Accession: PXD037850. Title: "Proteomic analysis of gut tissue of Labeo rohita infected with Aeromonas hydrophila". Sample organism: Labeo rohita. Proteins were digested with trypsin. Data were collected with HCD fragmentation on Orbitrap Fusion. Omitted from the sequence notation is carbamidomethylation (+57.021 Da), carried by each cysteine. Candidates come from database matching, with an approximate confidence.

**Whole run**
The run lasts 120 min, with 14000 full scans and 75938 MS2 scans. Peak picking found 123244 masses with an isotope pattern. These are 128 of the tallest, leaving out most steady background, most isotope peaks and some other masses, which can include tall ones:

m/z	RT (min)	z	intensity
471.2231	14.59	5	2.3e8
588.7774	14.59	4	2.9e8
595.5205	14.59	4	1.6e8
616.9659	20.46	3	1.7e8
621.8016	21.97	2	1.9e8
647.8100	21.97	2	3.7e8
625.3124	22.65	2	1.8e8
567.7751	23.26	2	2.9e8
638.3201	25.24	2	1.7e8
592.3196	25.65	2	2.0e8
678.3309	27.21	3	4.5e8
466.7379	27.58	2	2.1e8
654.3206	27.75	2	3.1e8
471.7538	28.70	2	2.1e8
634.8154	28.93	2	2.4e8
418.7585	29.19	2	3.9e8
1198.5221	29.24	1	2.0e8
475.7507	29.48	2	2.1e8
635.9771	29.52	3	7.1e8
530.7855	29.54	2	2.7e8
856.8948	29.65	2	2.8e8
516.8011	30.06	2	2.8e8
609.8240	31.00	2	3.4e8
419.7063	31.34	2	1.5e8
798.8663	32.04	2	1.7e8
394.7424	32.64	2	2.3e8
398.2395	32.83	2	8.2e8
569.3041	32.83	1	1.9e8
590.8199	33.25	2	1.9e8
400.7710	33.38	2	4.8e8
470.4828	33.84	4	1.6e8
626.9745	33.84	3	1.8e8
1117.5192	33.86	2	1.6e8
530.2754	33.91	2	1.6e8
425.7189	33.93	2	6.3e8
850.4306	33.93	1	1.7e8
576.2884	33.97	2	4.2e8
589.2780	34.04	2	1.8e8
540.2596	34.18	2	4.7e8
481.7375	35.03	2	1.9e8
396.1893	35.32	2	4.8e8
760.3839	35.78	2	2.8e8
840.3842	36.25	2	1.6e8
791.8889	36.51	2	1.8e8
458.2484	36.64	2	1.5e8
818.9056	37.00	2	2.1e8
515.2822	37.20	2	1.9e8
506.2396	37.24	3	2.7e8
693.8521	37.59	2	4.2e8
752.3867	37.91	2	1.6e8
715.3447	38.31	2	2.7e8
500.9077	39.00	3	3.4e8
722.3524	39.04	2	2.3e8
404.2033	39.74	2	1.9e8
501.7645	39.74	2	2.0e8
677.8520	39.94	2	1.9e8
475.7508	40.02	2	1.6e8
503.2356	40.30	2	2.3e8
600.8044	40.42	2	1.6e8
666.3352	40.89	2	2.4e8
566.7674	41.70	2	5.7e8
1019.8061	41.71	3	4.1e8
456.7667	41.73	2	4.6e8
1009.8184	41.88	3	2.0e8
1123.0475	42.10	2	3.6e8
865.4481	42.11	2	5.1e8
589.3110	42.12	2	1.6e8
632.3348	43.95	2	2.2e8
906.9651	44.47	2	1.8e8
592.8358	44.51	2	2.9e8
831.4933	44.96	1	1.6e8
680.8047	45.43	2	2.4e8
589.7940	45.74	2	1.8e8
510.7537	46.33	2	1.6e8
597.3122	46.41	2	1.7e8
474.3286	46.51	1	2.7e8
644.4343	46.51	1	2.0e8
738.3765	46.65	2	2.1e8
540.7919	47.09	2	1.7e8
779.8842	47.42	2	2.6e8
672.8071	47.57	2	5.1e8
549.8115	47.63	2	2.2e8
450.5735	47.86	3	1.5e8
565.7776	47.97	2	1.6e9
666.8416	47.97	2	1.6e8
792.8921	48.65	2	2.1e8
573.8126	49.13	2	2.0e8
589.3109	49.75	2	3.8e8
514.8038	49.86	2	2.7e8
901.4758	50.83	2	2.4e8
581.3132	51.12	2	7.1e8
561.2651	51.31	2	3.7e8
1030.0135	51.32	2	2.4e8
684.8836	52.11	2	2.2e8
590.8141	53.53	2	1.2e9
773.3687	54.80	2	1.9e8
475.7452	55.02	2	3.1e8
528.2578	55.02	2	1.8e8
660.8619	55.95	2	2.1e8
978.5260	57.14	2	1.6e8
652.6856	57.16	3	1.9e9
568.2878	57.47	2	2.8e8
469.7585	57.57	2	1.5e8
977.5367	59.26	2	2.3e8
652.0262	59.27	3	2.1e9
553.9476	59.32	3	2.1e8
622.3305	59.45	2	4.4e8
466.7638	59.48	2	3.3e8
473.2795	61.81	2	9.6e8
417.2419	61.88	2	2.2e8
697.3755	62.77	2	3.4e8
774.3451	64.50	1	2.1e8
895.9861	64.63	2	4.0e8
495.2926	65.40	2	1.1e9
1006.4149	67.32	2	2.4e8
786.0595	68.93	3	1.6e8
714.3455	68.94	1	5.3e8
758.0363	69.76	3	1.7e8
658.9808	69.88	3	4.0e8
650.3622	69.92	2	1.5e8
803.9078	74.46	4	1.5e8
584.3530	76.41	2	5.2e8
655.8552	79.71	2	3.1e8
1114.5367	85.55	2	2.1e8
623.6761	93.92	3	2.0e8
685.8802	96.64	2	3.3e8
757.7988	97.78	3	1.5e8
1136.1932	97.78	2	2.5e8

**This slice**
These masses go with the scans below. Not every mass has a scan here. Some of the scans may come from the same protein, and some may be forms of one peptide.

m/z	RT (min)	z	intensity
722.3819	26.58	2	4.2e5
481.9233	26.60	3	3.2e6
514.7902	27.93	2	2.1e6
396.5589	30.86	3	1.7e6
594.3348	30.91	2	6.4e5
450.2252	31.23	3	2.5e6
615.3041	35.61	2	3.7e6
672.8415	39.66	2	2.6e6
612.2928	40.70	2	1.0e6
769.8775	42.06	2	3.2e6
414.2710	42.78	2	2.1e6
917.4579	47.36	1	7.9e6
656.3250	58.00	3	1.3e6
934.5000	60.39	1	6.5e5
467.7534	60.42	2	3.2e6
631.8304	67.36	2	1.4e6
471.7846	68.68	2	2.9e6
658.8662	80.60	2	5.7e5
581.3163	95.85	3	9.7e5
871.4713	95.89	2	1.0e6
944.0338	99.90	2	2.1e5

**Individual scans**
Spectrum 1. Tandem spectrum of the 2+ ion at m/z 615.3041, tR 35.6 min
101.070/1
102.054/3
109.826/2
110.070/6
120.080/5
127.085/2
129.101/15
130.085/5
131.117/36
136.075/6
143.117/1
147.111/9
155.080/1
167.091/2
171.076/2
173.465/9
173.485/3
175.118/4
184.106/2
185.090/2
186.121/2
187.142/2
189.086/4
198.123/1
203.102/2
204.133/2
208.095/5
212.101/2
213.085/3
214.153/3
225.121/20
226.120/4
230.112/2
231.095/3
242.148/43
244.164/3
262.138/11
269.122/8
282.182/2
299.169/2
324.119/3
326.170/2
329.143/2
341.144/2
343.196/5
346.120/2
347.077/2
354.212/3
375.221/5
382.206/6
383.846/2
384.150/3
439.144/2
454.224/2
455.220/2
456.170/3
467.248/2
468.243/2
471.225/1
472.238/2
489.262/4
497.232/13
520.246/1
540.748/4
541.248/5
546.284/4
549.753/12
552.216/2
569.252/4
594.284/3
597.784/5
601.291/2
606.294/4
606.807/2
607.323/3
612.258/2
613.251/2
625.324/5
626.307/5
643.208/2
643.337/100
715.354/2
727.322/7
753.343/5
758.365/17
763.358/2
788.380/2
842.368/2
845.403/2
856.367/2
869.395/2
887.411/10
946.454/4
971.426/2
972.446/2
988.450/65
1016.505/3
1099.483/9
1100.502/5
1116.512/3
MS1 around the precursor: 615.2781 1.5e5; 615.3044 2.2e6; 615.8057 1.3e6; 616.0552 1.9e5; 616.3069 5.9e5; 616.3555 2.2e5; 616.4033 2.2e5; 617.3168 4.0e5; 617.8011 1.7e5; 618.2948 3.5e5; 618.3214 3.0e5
Assigned peaks: {"101.070": "immonium Q", "102.054": "immonium E", "127.085": "internal PG-CO", "129.101": "y1-H2O", "130.085": "y1-NH3", "147.111": "y1", "155.080": "internal PG", "185.090": "internal DP-CO", "203.102": "internal TE-CO", "212.101": "internal QT-H2O", "213.085": "internal DP", "214.153": "a2", "225.121": "b2-NH3", "230.112": "internal QT", "231.095": "internal TE", "242.148": "b2", "262.138": "y2", "269.122": "internal PGN", "326.170": "b3-NH3", "343.196": "b3", "346.120": "internal TED", "375.221": "y3", "382.206": "internal PGNI", "384.150": "internal DPGN", "454.224": "b4-H2O", "472.238": "b4", "489.262": "y4", "497.232": "internal PGNID", "546.284": "y5", "549.753": "y10-H2O++", "569.252": "b5-H2O", "606.294": "parent-H2O++", "625.324": "y6-H2O", "626.307": "y6-NH3", "643.337": "y6", "758.365": "y7", "869.395": "y8-H2O", "887.411": "y8", "971.426": "y9-NH3", "988.450": "y9", "1099.483": "y10-NH3", "1116.512": "y10"}
Call: LQTEDPGNIDK
Confidence: firm
Next best: none

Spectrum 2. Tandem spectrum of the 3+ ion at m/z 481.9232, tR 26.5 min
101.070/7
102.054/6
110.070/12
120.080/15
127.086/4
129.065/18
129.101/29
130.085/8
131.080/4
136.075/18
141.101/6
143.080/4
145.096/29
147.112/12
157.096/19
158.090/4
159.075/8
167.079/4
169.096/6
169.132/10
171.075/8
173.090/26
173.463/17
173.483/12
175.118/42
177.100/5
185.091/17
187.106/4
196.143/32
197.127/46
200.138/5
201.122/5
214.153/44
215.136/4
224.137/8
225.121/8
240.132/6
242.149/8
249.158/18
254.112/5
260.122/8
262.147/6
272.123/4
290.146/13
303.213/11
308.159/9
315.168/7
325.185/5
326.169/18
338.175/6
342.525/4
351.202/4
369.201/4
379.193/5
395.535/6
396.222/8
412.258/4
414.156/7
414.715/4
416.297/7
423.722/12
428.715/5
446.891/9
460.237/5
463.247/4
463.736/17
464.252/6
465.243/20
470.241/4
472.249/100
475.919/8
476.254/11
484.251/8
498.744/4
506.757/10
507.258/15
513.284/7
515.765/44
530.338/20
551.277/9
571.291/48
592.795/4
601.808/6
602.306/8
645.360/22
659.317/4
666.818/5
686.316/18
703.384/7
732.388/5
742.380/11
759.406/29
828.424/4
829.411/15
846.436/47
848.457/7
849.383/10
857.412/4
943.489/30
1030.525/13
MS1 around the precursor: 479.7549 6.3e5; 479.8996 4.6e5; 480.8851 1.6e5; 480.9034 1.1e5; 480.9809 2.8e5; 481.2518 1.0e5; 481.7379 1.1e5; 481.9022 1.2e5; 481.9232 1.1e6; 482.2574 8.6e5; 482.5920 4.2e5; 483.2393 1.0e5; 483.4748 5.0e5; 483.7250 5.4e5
Assigned peaks: {"101.070": "a1", "131.080": "internal AS-CO", "145.096": "internal TA-CO", "157.096": "internal SP-CO", "158.090": "y1-NH3", "159.075": "internal AS", "167.079": "internal SP-H2O", "173.090": "internal TA", "175.118": "y1", "185.091": "internal SP", "197.127": "internal IT-H2O", "200.138": "y3-NH3++", "214.153": "a2", "215.136": "internal IT", "224.137": "b2-H2O", "225.121": "b2-NH3", "242.149": "b2", "254.112": "internal SPS-H2O", "260.122": "internal TAS", "272.123": "internal SPS", "303.213": "y2", "325.185": "b3-H2O", "326.169": "b3-NH3", "396.222": "b4-H2O", "414.156": "internal PSND", "414.715": "y7-H2O++", "416.297": "y3", "423.722": "y7++", "463.247": "y8-H2O++", "463.736": "y8-NH3++", "472.249": "y8++", "475.919": "parent-H2O+++", "476.254": "parent-H2O+++ iso1", "506.757": "y9-H2O++", "507.258": "y9-NH3++", "515.765": "y9++", "530.338": "y4", "551.277": "y10++", "592.795": "y11-H2O++", "601.808": "y11++", "602.306": "y11++ iso1", "645.360": "y5", "742.380": "y6-NH3", "759.406": "y6", "828.424": "y7-H2O", "829.411": "y7-NH3", "846.436": "y7", "943.489": "y8", "1030.525": "y9"}
Call: QITASPSNDNLKR
Confidence: firm
Next best: none

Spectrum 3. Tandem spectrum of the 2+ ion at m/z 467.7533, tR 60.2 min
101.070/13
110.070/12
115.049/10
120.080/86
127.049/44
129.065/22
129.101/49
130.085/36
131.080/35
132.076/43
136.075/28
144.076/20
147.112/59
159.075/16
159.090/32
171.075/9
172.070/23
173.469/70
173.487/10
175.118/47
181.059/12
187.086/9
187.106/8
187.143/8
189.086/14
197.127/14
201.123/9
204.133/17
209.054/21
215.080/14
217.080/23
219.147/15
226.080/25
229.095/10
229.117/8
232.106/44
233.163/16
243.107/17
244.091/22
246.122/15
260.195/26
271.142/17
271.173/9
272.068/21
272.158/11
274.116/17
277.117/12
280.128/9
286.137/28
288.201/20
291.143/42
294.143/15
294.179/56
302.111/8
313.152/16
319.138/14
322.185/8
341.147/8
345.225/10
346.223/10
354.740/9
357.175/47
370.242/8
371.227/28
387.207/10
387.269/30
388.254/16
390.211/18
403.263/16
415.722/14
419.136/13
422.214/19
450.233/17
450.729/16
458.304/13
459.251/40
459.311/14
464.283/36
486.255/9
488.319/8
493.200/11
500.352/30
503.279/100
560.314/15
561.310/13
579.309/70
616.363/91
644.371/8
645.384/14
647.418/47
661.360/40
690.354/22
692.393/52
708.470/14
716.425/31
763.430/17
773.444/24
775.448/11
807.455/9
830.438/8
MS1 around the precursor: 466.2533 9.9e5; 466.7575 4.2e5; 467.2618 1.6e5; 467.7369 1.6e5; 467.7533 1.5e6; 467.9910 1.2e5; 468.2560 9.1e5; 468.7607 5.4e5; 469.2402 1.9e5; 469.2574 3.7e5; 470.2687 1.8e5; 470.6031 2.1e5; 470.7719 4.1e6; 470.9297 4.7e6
Assigned peaks: {"101.070": "immonium Q", "120.080": "immonium F", "129.101": "y1-H2O", "130.085": "y1-NH3", "147.112": "y1", "226.080": "b2-NH3", "243.107": "b2", "294.179": "y2", "464.283": "y4", "579.309": "y5", "692.393": "y6"}
Call: NQLDGLFK
Confidence: firm
Next best: none

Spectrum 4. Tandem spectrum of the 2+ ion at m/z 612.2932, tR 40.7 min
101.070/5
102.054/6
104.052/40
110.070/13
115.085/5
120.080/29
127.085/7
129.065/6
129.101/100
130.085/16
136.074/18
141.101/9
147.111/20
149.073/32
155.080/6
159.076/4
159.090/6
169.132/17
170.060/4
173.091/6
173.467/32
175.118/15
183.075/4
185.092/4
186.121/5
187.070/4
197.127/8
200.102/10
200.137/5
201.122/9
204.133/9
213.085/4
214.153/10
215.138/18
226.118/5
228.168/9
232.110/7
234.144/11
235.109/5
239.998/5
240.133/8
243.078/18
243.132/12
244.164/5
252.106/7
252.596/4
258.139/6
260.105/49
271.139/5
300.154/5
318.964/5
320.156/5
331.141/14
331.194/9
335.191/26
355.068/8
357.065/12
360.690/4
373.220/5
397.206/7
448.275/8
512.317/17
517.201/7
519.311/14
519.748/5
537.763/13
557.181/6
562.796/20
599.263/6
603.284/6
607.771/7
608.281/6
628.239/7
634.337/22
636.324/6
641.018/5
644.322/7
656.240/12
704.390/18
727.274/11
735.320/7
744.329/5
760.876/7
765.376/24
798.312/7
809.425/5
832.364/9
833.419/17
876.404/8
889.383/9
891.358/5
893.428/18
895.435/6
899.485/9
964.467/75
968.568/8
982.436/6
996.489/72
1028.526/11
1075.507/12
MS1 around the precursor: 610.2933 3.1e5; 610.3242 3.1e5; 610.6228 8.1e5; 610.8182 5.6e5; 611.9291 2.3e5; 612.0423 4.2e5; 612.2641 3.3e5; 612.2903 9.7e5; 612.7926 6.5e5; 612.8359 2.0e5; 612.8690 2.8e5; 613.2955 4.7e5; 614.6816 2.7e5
Assigned peaks: {"101.070": "immonium Q", "104.052": "immonium M", "129.101": "y1-H2O", "130.085": "y1-NH3", "147.111": "y1", "232.110": "a2", "234.144": "y2", "243.078": "b2-NH3", "260.105": "b2", "300.154": "internal DAI", "331.141": "b3", "335.191": "y3", "448.275": "y4", "519.311": "y5", "537.763": "y10-H2O++", "603.284": "parent-H2O++", "634.337": "y6", "765.376": "y7", "876.404": "y8-NH3", "889.383": "b8", "893.428": "y8", "964.467": "y9", "1075.507": "y10-NH3"}
Call: MQAQMDAITSK
Confidence: firm
Next best: none

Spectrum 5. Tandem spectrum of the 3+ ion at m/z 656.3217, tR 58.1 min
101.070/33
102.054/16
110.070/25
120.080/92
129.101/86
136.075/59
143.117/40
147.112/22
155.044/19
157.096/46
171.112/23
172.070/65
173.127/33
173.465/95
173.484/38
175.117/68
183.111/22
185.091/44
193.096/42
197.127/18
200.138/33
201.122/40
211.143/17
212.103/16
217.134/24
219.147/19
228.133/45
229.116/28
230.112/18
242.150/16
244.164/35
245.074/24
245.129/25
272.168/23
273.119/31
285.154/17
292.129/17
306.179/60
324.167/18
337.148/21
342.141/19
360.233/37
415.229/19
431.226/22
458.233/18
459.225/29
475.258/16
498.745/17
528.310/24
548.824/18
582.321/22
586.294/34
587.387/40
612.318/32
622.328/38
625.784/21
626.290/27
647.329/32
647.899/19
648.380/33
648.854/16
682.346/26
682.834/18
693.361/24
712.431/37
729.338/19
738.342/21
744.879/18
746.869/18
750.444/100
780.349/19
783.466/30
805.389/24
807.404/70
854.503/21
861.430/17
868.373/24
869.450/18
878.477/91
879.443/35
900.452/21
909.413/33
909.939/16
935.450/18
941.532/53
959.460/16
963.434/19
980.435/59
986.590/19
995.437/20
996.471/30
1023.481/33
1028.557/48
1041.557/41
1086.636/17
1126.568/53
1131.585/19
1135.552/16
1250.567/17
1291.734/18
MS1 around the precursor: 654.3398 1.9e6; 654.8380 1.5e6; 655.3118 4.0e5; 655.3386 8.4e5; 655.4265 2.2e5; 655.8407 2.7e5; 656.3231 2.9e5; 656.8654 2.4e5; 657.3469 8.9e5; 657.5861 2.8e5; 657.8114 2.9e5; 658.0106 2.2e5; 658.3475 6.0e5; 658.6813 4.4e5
Assigned peaks: {"101.070": "a1", "102.054": "immonium E", "120.080": "immonium F", "175.117": "y1", "212.103": "b2-H2O", "230.112": "b2", "360.233": "y3", "458.233": "b4-H2O", "459.225": "b4-NH3", "475.258": "y4", "586.294": "b5-H2O", "622.328": "y5", "625.784": "y11++", "626.290": "y11++ iso1", "693.361": "y6", "807.404": "y7", "1135.552": "y10", "1250.567": "y11"}
Call: QTFVQIDEQANAFDGKR
Confidence: good
Next best: none

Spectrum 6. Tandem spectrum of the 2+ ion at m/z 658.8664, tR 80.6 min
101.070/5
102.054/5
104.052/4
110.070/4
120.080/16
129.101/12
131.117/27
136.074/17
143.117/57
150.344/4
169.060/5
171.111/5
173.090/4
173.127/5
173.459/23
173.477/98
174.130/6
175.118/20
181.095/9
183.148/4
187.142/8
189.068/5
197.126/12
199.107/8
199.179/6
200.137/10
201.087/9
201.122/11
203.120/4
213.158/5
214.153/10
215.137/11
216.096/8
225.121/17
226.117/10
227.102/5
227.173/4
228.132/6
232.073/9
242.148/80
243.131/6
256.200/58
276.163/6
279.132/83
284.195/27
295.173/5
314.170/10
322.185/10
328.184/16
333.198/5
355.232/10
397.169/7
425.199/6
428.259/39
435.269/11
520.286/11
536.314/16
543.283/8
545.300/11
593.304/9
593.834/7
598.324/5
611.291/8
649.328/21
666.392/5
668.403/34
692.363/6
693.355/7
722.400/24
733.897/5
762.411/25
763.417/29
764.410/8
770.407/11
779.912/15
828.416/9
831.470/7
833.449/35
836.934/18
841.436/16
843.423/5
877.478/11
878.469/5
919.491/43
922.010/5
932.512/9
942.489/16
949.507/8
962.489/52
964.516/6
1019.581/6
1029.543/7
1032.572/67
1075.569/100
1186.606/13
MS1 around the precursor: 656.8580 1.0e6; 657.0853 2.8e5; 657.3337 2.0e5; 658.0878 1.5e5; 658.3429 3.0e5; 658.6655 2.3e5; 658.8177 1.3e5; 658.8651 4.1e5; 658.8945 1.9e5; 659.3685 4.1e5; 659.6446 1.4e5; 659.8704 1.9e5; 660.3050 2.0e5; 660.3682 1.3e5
Assigned peaks: {"101.070": "immonium Q", "102.054": "immonium E", "104.052": "immonium M", "175.118": "y1", "214.153": "a2", "225.121": "b2-NH3", "242.148": "b2", "276.163": "y2", "314.170": "internal IEA", "355.232": "b3", "520.286": "y4", "649.328": "y5", "762.411": "y6", "833.449": "y7", "962.489": "y8", "1075.569": "y9", "1186.606": "y10-NH3"}
Call: LQIEAIELMTR
Confidence: firm
Next best: none

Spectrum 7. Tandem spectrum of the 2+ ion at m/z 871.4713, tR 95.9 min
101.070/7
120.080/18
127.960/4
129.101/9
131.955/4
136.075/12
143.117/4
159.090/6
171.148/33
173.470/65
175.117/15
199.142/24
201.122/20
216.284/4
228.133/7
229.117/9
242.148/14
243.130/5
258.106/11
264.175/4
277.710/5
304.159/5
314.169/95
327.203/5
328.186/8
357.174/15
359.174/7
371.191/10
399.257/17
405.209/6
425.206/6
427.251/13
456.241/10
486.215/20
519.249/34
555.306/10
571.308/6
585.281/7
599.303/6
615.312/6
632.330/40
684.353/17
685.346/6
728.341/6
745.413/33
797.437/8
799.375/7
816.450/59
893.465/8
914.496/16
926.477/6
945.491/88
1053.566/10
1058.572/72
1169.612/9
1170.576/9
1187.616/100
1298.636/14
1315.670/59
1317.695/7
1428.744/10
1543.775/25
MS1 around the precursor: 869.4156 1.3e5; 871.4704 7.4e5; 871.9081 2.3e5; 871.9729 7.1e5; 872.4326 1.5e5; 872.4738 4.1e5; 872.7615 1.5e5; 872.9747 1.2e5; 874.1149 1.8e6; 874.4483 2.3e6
Assigned peaks: {"101.070": "immonium Q", "171.148": "a2", "175.117": "y1", "199.142": "b2", "201.122": "internal DL-CO", "228.133": "internal IN", "229.117": "internal DL", "242.148": "internal LQ", "243.130": "internal EL", "258.106": "internal QE", "304.159": "y2", "314.169": "b3", "328.186": "internal VDL", "357.174": "internal DLQ", "371.191": "internal LQE", "399.257": "a4", "405.209": "y3", "427.251": "b4", "456.241": "internal VDLQ", "486.215": "internal DLQE", "519.249": "y4", "555.306": "b5", "632.330": "y5", "684.353": "b6", "745.413": "y6", "797.437": "b7", "816.450": "y7", "926.477": "b8", "945.491": "y8", "1058.572": "y9", "1169.612": "y10-H2O", "1170.576": "y10-NH3", "1187.616": "y10", "1298.636": "y11-NH3", "1315.670": "y11", "1428.744": "y12", "1543.775": "y13"}
Call: VVDLQELEAIINTER
Confidence: firm
Next best: none

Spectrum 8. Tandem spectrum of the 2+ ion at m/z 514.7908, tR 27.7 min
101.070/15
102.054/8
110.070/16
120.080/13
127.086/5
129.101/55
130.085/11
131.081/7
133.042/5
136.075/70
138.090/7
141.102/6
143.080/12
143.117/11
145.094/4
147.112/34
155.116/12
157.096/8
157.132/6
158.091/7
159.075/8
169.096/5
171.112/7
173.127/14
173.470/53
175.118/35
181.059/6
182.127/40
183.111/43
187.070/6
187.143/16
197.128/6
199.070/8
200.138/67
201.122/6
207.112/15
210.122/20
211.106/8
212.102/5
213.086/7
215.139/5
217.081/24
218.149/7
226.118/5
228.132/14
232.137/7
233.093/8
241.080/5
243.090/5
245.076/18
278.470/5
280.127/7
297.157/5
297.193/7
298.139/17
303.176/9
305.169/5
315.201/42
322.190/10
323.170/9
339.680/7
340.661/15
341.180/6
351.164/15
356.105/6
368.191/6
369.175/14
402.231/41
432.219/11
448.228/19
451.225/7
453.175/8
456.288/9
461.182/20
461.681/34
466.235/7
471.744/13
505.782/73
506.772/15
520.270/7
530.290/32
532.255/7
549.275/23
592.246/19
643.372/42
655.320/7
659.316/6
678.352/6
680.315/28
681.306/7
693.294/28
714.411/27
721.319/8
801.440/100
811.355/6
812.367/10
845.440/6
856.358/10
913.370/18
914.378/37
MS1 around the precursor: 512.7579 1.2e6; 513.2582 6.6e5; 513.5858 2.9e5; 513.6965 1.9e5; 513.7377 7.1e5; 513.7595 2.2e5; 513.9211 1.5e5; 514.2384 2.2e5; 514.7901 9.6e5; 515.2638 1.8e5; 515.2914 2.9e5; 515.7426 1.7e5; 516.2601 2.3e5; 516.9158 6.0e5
Assigned peaks: {"101.070": "a1", "129.101": "y1-H2O", "130.085": "y1-NH3", "147.112": "y1", "200.138": "a2", "201.122": "y2-NH3", "210.122": "b2-H2O", "211.106": "b2-NH3", "218.149": "y2", "228.132": "b2", "297.157": "b3-H2O", "298.139": "b3-NH3", "315.201": "y3", "322.190": "y6++", "368.191": "b4-H2O", "369.175": "b4-NH3", "402.231": "y4", "505.782": "parent-H2O++", "530.290": "y5", "643.372": "y6", "714.411": "y7", "801.440": "y8"}
Call: QVSAIQSPAK
Confidence: firm
Next best: none
Further peaks fit a co-eluting peptide: LGYTCEQR [z=2] - b2 171.112, y1 175.118, y2 303.176, y3 432.219, y4 592.246, y5 693.294, y6 856.358, y7 913.370

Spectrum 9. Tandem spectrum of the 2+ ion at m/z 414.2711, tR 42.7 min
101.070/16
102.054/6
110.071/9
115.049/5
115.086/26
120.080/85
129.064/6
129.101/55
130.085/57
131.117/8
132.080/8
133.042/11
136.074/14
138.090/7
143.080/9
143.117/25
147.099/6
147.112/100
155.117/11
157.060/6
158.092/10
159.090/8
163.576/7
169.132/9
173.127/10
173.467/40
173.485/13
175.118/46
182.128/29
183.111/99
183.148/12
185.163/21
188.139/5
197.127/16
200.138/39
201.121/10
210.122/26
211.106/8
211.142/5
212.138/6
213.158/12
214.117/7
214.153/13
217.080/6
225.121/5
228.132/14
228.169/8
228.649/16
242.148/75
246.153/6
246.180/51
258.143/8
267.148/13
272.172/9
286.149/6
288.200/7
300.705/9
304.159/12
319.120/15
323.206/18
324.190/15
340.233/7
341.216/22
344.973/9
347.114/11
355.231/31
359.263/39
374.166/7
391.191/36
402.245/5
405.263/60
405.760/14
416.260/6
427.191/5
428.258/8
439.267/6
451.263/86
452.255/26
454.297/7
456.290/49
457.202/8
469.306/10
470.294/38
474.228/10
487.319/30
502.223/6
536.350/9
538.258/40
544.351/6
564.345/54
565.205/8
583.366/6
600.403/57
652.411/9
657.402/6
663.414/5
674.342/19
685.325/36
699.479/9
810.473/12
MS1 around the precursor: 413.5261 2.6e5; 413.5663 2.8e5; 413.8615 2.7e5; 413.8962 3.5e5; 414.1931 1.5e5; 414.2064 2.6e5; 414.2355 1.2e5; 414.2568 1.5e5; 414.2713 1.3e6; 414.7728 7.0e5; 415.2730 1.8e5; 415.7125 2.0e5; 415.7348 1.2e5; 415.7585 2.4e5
Assigned peaks: {"101.070": "a1", "129.101": "y1-H2O", "130.085": "y1-NH3", "147.112": "y1", "200.138": "a2", "210.122": "b2-H2O", "211.106": "b2-NH3", "228.132": "b2", "228.169": "y2-H2O", "246.180": "y2", "300.705": "y5++", "323.206": "b3-H2O", "324.190": "b3-NH3", "341.216": "b3", "355.231": "internal LQI", "359.263": "y3", "405.263": "parent-H2O++", "451.263": "b4-H2O", "454.297": "internal VLQI", "469.306": "y4-H2O", "470.294": "y4-NH3", "487.319": "y4", "564.345": "b5-H2O", "600.403": "y5", "663.414": "b6-H2O"}
Call: QVLQIVK
Confidence: good
Next best: none

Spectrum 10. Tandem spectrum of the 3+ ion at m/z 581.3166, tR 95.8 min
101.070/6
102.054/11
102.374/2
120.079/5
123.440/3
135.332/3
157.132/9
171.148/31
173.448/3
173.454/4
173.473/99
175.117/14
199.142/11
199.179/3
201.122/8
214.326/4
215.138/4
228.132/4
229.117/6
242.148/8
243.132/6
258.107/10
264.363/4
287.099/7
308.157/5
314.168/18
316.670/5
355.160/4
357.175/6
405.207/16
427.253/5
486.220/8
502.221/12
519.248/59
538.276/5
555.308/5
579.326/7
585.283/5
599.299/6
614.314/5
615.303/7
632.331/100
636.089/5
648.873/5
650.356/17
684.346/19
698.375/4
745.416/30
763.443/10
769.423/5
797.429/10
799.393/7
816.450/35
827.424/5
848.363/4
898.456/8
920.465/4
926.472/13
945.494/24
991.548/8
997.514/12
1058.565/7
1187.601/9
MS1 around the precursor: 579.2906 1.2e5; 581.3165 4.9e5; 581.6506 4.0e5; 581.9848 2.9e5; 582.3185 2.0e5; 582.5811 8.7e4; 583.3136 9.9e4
The same neutral mass as scan 7, in a different charge state and at about the same time. Recurring here: scan 7's y3, y4, y5, y6, y7, y8, y9 and y10.
Assigned peaks: {"101.070": "immonium Q", "102.054": "immonium E", "171.148": "a2", "175.117": "y1", "199.142": "b2", "201.122": "internal DL-CO", "215.138": "internal EL-CO", "228.132": "internal IN", "229.117": "internal DL", "242.148": "internal LQ", "243.132": "internal EL", "258.107": "internal QE", "308.157": "y5-NH3++", "314.168": "b3", "316.670": "y5++", "357.175": "internal DLQ", "405.207": "y3", "427.253": "b4", "502.221": "y4-NH3", "519.248": "y4", "538.276": "b5-NH3", "555.308": "b5", "614.314": "y5-H2O", "615.303": "y5-NH3", "632.331": "y5", "684.346": "b6", "745.416": "y6", "797.429": "b7", "816.450": "y7", "926.472": "b8", "945.494": "y8", "997.514": "b9", "1058.565": "y9", "1187.601": "y10"}
Call: VVDLQELEAIINTER
Confidence: firm
Next best: none

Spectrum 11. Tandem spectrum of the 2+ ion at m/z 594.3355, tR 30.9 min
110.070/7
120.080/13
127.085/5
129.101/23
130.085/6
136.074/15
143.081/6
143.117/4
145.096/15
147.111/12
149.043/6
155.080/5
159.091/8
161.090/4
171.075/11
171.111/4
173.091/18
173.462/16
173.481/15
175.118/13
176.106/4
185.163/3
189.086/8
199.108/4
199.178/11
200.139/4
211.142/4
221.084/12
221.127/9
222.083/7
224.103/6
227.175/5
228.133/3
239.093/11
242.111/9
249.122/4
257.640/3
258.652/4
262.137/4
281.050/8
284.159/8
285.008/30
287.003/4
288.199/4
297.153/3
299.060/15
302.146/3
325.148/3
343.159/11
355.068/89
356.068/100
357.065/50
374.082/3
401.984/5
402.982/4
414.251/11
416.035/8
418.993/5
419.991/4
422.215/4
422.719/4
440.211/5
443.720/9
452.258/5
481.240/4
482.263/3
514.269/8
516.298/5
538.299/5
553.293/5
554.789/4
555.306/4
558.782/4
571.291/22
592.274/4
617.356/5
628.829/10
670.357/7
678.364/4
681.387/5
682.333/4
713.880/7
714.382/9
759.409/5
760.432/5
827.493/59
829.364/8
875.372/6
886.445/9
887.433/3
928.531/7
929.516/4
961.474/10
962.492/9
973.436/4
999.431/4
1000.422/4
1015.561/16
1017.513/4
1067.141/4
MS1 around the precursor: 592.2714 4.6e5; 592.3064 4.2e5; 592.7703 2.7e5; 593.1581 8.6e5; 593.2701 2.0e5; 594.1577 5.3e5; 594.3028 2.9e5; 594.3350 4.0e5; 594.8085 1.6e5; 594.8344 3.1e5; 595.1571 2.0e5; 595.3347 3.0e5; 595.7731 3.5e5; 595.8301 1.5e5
Assigned peaks: {"129.101": "y1-H2O", "130.085": "y1-NH3", "145.096": "a2", "147.111": "y1", "155.080": "b2-H2O", "173.091": "b2", "242.111": "b3-H2O", "343.159": "b4-H2O", "414.251": "y7++", "440.211": "b5-H2O", "553.293": "b6-H2O", "617.356": "y5", "827.493": "y7", "928.531": "y8", "1015.561": "y9"}
Call: ATSTPLNDLKK
Confidence: good
Next best: none

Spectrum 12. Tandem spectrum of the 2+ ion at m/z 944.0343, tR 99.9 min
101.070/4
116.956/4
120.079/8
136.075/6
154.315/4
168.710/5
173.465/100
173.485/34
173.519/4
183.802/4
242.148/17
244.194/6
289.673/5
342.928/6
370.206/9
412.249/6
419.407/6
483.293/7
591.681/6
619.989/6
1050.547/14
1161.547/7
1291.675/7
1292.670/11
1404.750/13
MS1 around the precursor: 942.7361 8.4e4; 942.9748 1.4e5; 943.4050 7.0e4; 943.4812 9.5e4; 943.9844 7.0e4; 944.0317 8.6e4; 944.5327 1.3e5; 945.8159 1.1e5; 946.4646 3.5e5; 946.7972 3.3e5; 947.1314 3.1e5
Assigned peaks: {"101.070": "a2", "120.079": "immonium F", "242.148": "b3", "370.206": "b4", "412.249": "internal ILQG", "483.293": "b5", "1050.547": "y9", "1291.675": "y11", "1404.750": "y12"}
Call: GALQIILQGFEIDQLTK
Confidence: good
Next best: none

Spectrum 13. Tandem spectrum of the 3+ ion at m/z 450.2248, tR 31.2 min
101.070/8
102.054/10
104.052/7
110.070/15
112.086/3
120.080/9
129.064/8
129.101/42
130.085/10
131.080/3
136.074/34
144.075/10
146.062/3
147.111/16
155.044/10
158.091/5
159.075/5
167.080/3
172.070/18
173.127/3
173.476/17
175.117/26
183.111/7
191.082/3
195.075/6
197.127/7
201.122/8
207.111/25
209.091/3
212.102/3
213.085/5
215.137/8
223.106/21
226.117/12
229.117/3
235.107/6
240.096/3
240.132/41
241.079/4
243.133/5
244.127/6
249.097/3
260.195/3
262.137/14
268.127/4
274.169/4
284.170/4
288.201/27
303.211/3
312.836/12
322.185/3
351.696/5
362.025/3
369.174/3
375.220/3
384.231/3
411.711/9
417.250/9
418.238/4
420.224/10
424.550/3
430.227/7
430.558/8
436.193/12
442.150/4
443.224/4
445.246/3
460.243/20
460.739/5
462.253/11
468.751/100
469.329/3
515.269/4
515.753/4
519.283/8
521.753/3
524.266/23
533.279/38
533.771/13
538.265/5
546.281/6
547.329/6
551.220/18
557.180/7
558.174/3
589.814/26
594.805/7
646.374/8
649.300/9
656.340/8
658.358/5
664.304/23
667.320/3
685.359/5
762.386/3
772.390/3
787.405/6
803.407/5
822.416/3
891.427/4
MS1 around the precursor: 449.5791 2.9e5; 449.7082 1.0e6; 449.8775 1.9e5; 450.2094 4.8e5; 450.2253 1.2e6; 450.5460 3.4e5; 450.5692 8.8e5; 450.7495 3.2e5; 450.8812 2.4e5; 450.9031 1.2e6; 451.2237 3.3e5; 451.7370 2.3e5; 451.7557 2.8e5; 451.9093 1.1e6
Assigned peaks: {"101.070": "a1", "102.054": "immonium E", "129.101": "y1-H2O", "130.085": "y1-NH3", "147.111": "y1", "240.096": "b2-H2O", "241.079": "b2-NH3", "244.127": "y2-H2O", "262.137": "y2", "375.220": "y3", "442.150": "b4-H2O", "445.246": "y8++", "462.253": "y4", "515.269": "y5-H2O", "533.279": "y5", "546.281": "y10++", "557.180": "b5-H2O", "558.174": "b5-NH3", "646.374": "y6"}
Call: QESDDKIASLDK
Confidence: good
Next best: none

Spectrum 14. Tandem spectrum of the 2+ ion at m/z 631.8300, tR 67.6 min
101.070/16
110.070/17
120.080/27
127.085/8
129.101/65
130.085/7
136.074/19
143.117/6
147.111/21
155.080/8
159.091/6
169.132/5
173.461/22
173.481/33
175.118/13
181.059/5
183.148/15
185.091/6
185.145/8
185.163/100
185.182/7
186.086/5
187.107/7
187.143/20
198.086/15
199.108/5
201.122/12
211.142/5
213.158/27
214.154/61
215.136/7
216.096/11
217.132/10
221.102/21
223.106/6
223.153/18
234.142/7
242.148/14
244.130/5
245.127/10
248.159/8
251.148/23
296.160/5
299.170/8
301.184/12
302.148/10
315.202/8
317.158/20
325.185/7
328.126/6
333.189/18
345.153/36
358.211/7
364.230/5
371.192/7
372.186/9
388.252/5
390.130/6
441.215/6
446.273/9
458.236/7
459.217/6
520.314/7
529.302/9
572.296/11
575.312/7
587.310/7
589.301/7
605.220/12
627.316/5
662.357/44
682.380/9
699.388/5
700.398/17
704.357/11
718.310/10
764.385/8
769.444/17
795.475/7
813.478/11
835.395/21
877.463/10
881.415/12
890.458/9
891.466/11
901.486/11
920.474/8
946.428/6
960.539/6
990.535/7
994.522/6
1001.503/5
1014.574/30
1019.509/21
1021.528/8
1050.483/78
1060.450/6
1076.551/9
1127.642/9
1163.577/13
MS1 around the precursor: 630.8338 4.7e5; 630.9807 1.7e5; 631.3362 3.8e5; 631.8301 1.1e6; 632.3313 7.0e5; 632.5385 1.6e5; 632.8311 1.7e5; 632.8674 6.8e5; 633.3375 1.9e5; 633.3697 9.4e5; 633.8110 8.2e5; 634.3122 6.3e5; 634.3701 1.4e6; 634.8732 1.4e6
Assigned peaks: {"101.070": "immonium Q", "129.101": "y1-H2O", "130.085": "y1-NH3", "147.111": "y1", "159.091": "immonium W", "185.163": "a2", "213.158": "b2", "333.189": "y2", "390.130": "internal MEE", "446.273": "y3", "575.312": "y4", "704.357": "y5", "835.395": "y6", "946.428": "y7-NH3", "1050.483": "y8", "1163.577": "y9"}
Call: VISQMEEIWK
Confidence: good
Next best: none

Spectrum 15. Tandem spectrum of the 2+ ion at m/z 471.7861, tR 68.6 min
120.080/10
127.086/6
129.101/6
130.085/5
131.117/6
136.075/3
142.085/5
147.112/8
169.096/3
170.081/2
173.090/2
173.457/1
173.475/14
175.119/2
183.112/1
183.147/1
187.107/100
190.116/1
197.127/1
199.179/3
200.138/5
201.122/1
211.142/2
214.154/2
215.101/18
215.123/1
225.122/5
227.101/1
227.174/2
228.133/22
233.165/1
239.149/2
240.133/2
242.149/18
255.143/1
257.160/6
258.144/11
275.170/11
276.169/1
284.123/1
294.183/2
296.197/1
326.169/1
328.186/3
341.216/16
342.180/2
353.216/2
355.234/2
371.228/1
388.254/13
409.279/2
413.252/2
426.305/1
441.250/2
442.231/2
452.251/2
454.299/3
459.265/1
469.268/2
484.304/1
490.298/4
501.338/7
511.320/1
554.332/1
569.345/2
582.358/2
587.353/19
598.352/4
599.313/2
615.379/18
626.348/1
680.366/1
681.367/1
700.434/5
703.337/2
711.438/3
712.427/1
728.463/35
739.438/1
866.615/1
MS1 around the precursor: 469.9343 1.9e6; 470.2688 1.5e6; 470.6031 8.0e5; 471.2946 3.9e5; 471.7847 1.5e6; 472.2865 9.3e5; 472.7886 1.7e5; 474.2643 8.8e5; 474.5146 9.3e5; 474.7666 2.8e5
Assigned peaks: {"129.101": "y1-H2O", "130.085": "y1-NH3", "147.112": "y1", "187.107": "a2", "199.179": "internal IL-CO", "200.138": "internal LN-CO", "214.154": "internal LQ-CO", "215.101": "b2", "227.174": "internal IL", "228.133": "internal LN", "242.149": "internal LQ", "257.160": "y2-H2O", "258.144": "y2-NH3", "275.170": "y2", "328.186": "b3", "341.216": "internal LNI", "355.234": "internal ILQ", "371.228": "y3-NH3", "388.254": "y3", "442.231": "b4", "454.299": "internal LNIL", "501.338": "y4", "598.352": "y5-NH3", "615.379": "y5", "711.438": "y6-NH3", "728.463": "y6"}
Call: DVLNILQK
Confidence: firm
Next best: none

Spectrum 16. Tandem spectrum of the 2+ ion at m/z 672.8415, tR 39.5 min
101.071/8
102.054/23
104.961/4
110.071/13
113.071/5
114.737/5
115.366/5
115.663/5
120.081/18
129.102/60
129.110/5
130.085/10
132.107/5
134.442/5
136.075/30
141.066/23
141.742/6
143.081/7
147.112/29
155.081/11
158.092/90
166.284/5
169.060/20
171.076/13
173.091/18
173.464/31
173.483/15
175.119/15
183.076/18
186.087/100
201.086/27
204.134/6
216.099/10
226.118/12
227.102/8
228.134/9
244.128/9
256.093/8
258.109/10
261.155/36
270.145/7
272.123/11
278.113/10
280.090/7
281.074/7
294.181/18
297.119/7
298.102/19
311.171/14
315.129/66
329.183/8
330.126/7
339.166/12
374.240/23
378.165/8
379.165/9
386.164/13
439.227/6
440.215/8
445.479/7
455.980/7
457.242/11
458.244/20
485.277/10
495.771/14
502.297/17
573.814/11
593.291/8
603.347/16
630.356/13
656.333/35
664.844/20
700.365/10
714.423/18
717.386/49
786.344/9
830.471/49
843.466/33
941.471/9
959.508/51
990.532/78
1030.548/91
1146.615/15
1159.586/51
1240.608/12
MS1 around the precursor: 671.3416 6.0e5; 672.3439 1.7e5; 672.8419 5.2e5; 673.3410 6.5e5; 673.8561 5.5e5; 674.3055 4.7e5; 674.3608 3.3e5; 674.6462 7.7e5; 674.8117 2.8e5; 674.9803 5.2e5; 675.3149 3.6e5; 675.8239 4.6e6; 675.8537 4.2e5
Assigned peaks: {"101.071": "immonium Q", "102.054": "immonium E", "129.102": "y1-H2O", "130.085": "y1-NH3", "147.112": "y1", "158.092": "a2", "169.060": "b2-NH3", "173.091": "internal AE-CO", "183.076": "internal AE-H2O", "186.087": "b2", "201.086": "internal AE", "216.099": "internal NT", "228.134": "internal LN", "244.128": "y2-NH3", "261.155": "y2", "272.123": "internal AEA", "297.119": "b3-H2O", "298.102": "b3-NH3", "311.171": "internal LNT-H2O", "315.129": "b3", "329.183": "internal LNT", "330.126": "internal EAE", "374.240": "y3", "386.164": "b4", "457.242": "internal LNTQ", "502.297": "y4", "603.347": "y5", "700.365": "y6-NH3", "717.386": "y6", "830.471": "y7", "959.508": "y8", "1030.548": "y9", "1159.586": "y10"}
Call: NAEAELNTQINK
Confidence: firm
Next best: none

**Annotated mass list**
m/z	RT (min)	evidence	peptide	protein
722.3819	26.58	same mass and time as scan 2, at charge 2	QITASPSNDNLKR	Zinc-binding protein A33 (A0ABQ8MY51)
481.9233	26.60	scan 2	QITASPSNDNLKR	Zinc-binding protein A33 (A0ABQ8MY51)
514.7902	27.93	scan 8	QVSAIQSPAK	Zinc-binding protein A33 (A0ABQ8MY51)
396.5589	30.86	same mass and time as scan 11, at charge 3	ATSTPLNDLKK	Zinc-binding protein A33 (A0ABQ8MY51)
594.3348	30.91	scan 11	ATSTPLNDLKK	Zinc-binding protein A33 (A0ABQ8MY51)
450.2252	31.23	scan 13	QESDDKIASLDK	a variant or close relative of Zinc-binding protein A33 (A0ABQ8MY51)
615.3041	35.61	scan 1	LQTEDPGNIDK	Zinc-binding protein A33 (A0ABQ8MY51)
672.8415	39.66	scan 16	NAEAELNTQINK	Zinc-binding protein A33 (A0ABQ8MY51)
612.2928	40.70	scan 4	MQAQMDAITSK	Zinc-binding protein A33 (A0ABQ8MY51)
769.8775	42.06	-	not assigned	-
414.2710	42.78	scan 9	QVLQIVK	Zinc-binding protein A33 (A0ABQ8MY51)
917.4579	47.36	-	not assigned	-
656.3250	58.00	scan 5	QTFVQIDEQANAFDGKR	Zinc-binding protein A33 (A0ABQ8MY51)
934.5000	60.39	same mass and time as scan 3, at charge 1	NQLDGLFK	Zinc-binding protein A33 (A0ABQ8MY51)
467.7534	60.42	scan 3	NQLDGLFK	Zinc-binding protein A33 (A0ABQ8MY51)
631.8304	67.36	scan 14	VISQMEEIWK	Zinc-binding protein A33 (A0ABQ8MY51)
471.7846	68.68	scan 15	DVLNILQK	Zinc-binding protein A33 (A0ABQ8MY51)
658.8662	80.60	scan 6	LQIEAIELMTR	Zinc-binding protein A33 (A0ABQ8MY51)
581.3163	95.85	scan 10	VVDLQELEAIINTER	Zinc-binding protein A33 (A0ABQ8MY51)
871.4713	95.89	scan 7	VVDLQELEAIINTER	Zinc-binding protein A33 (A0ABQ8MY51)
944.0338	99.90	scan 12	GALQIILQGFEIDQLTK	Zinc-binding protein A33 (A0ABQ8MY51)

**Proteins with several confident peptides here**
- Scans 1, 2, 3, 4, 5, 6, 7, 8, 9, 10, 11, 12, 13, 14, 15 and 16: 15 peptides of Zinc-binding protein A33 (H4Q32_004326, A0ABQ8MY51) or of its close relatives.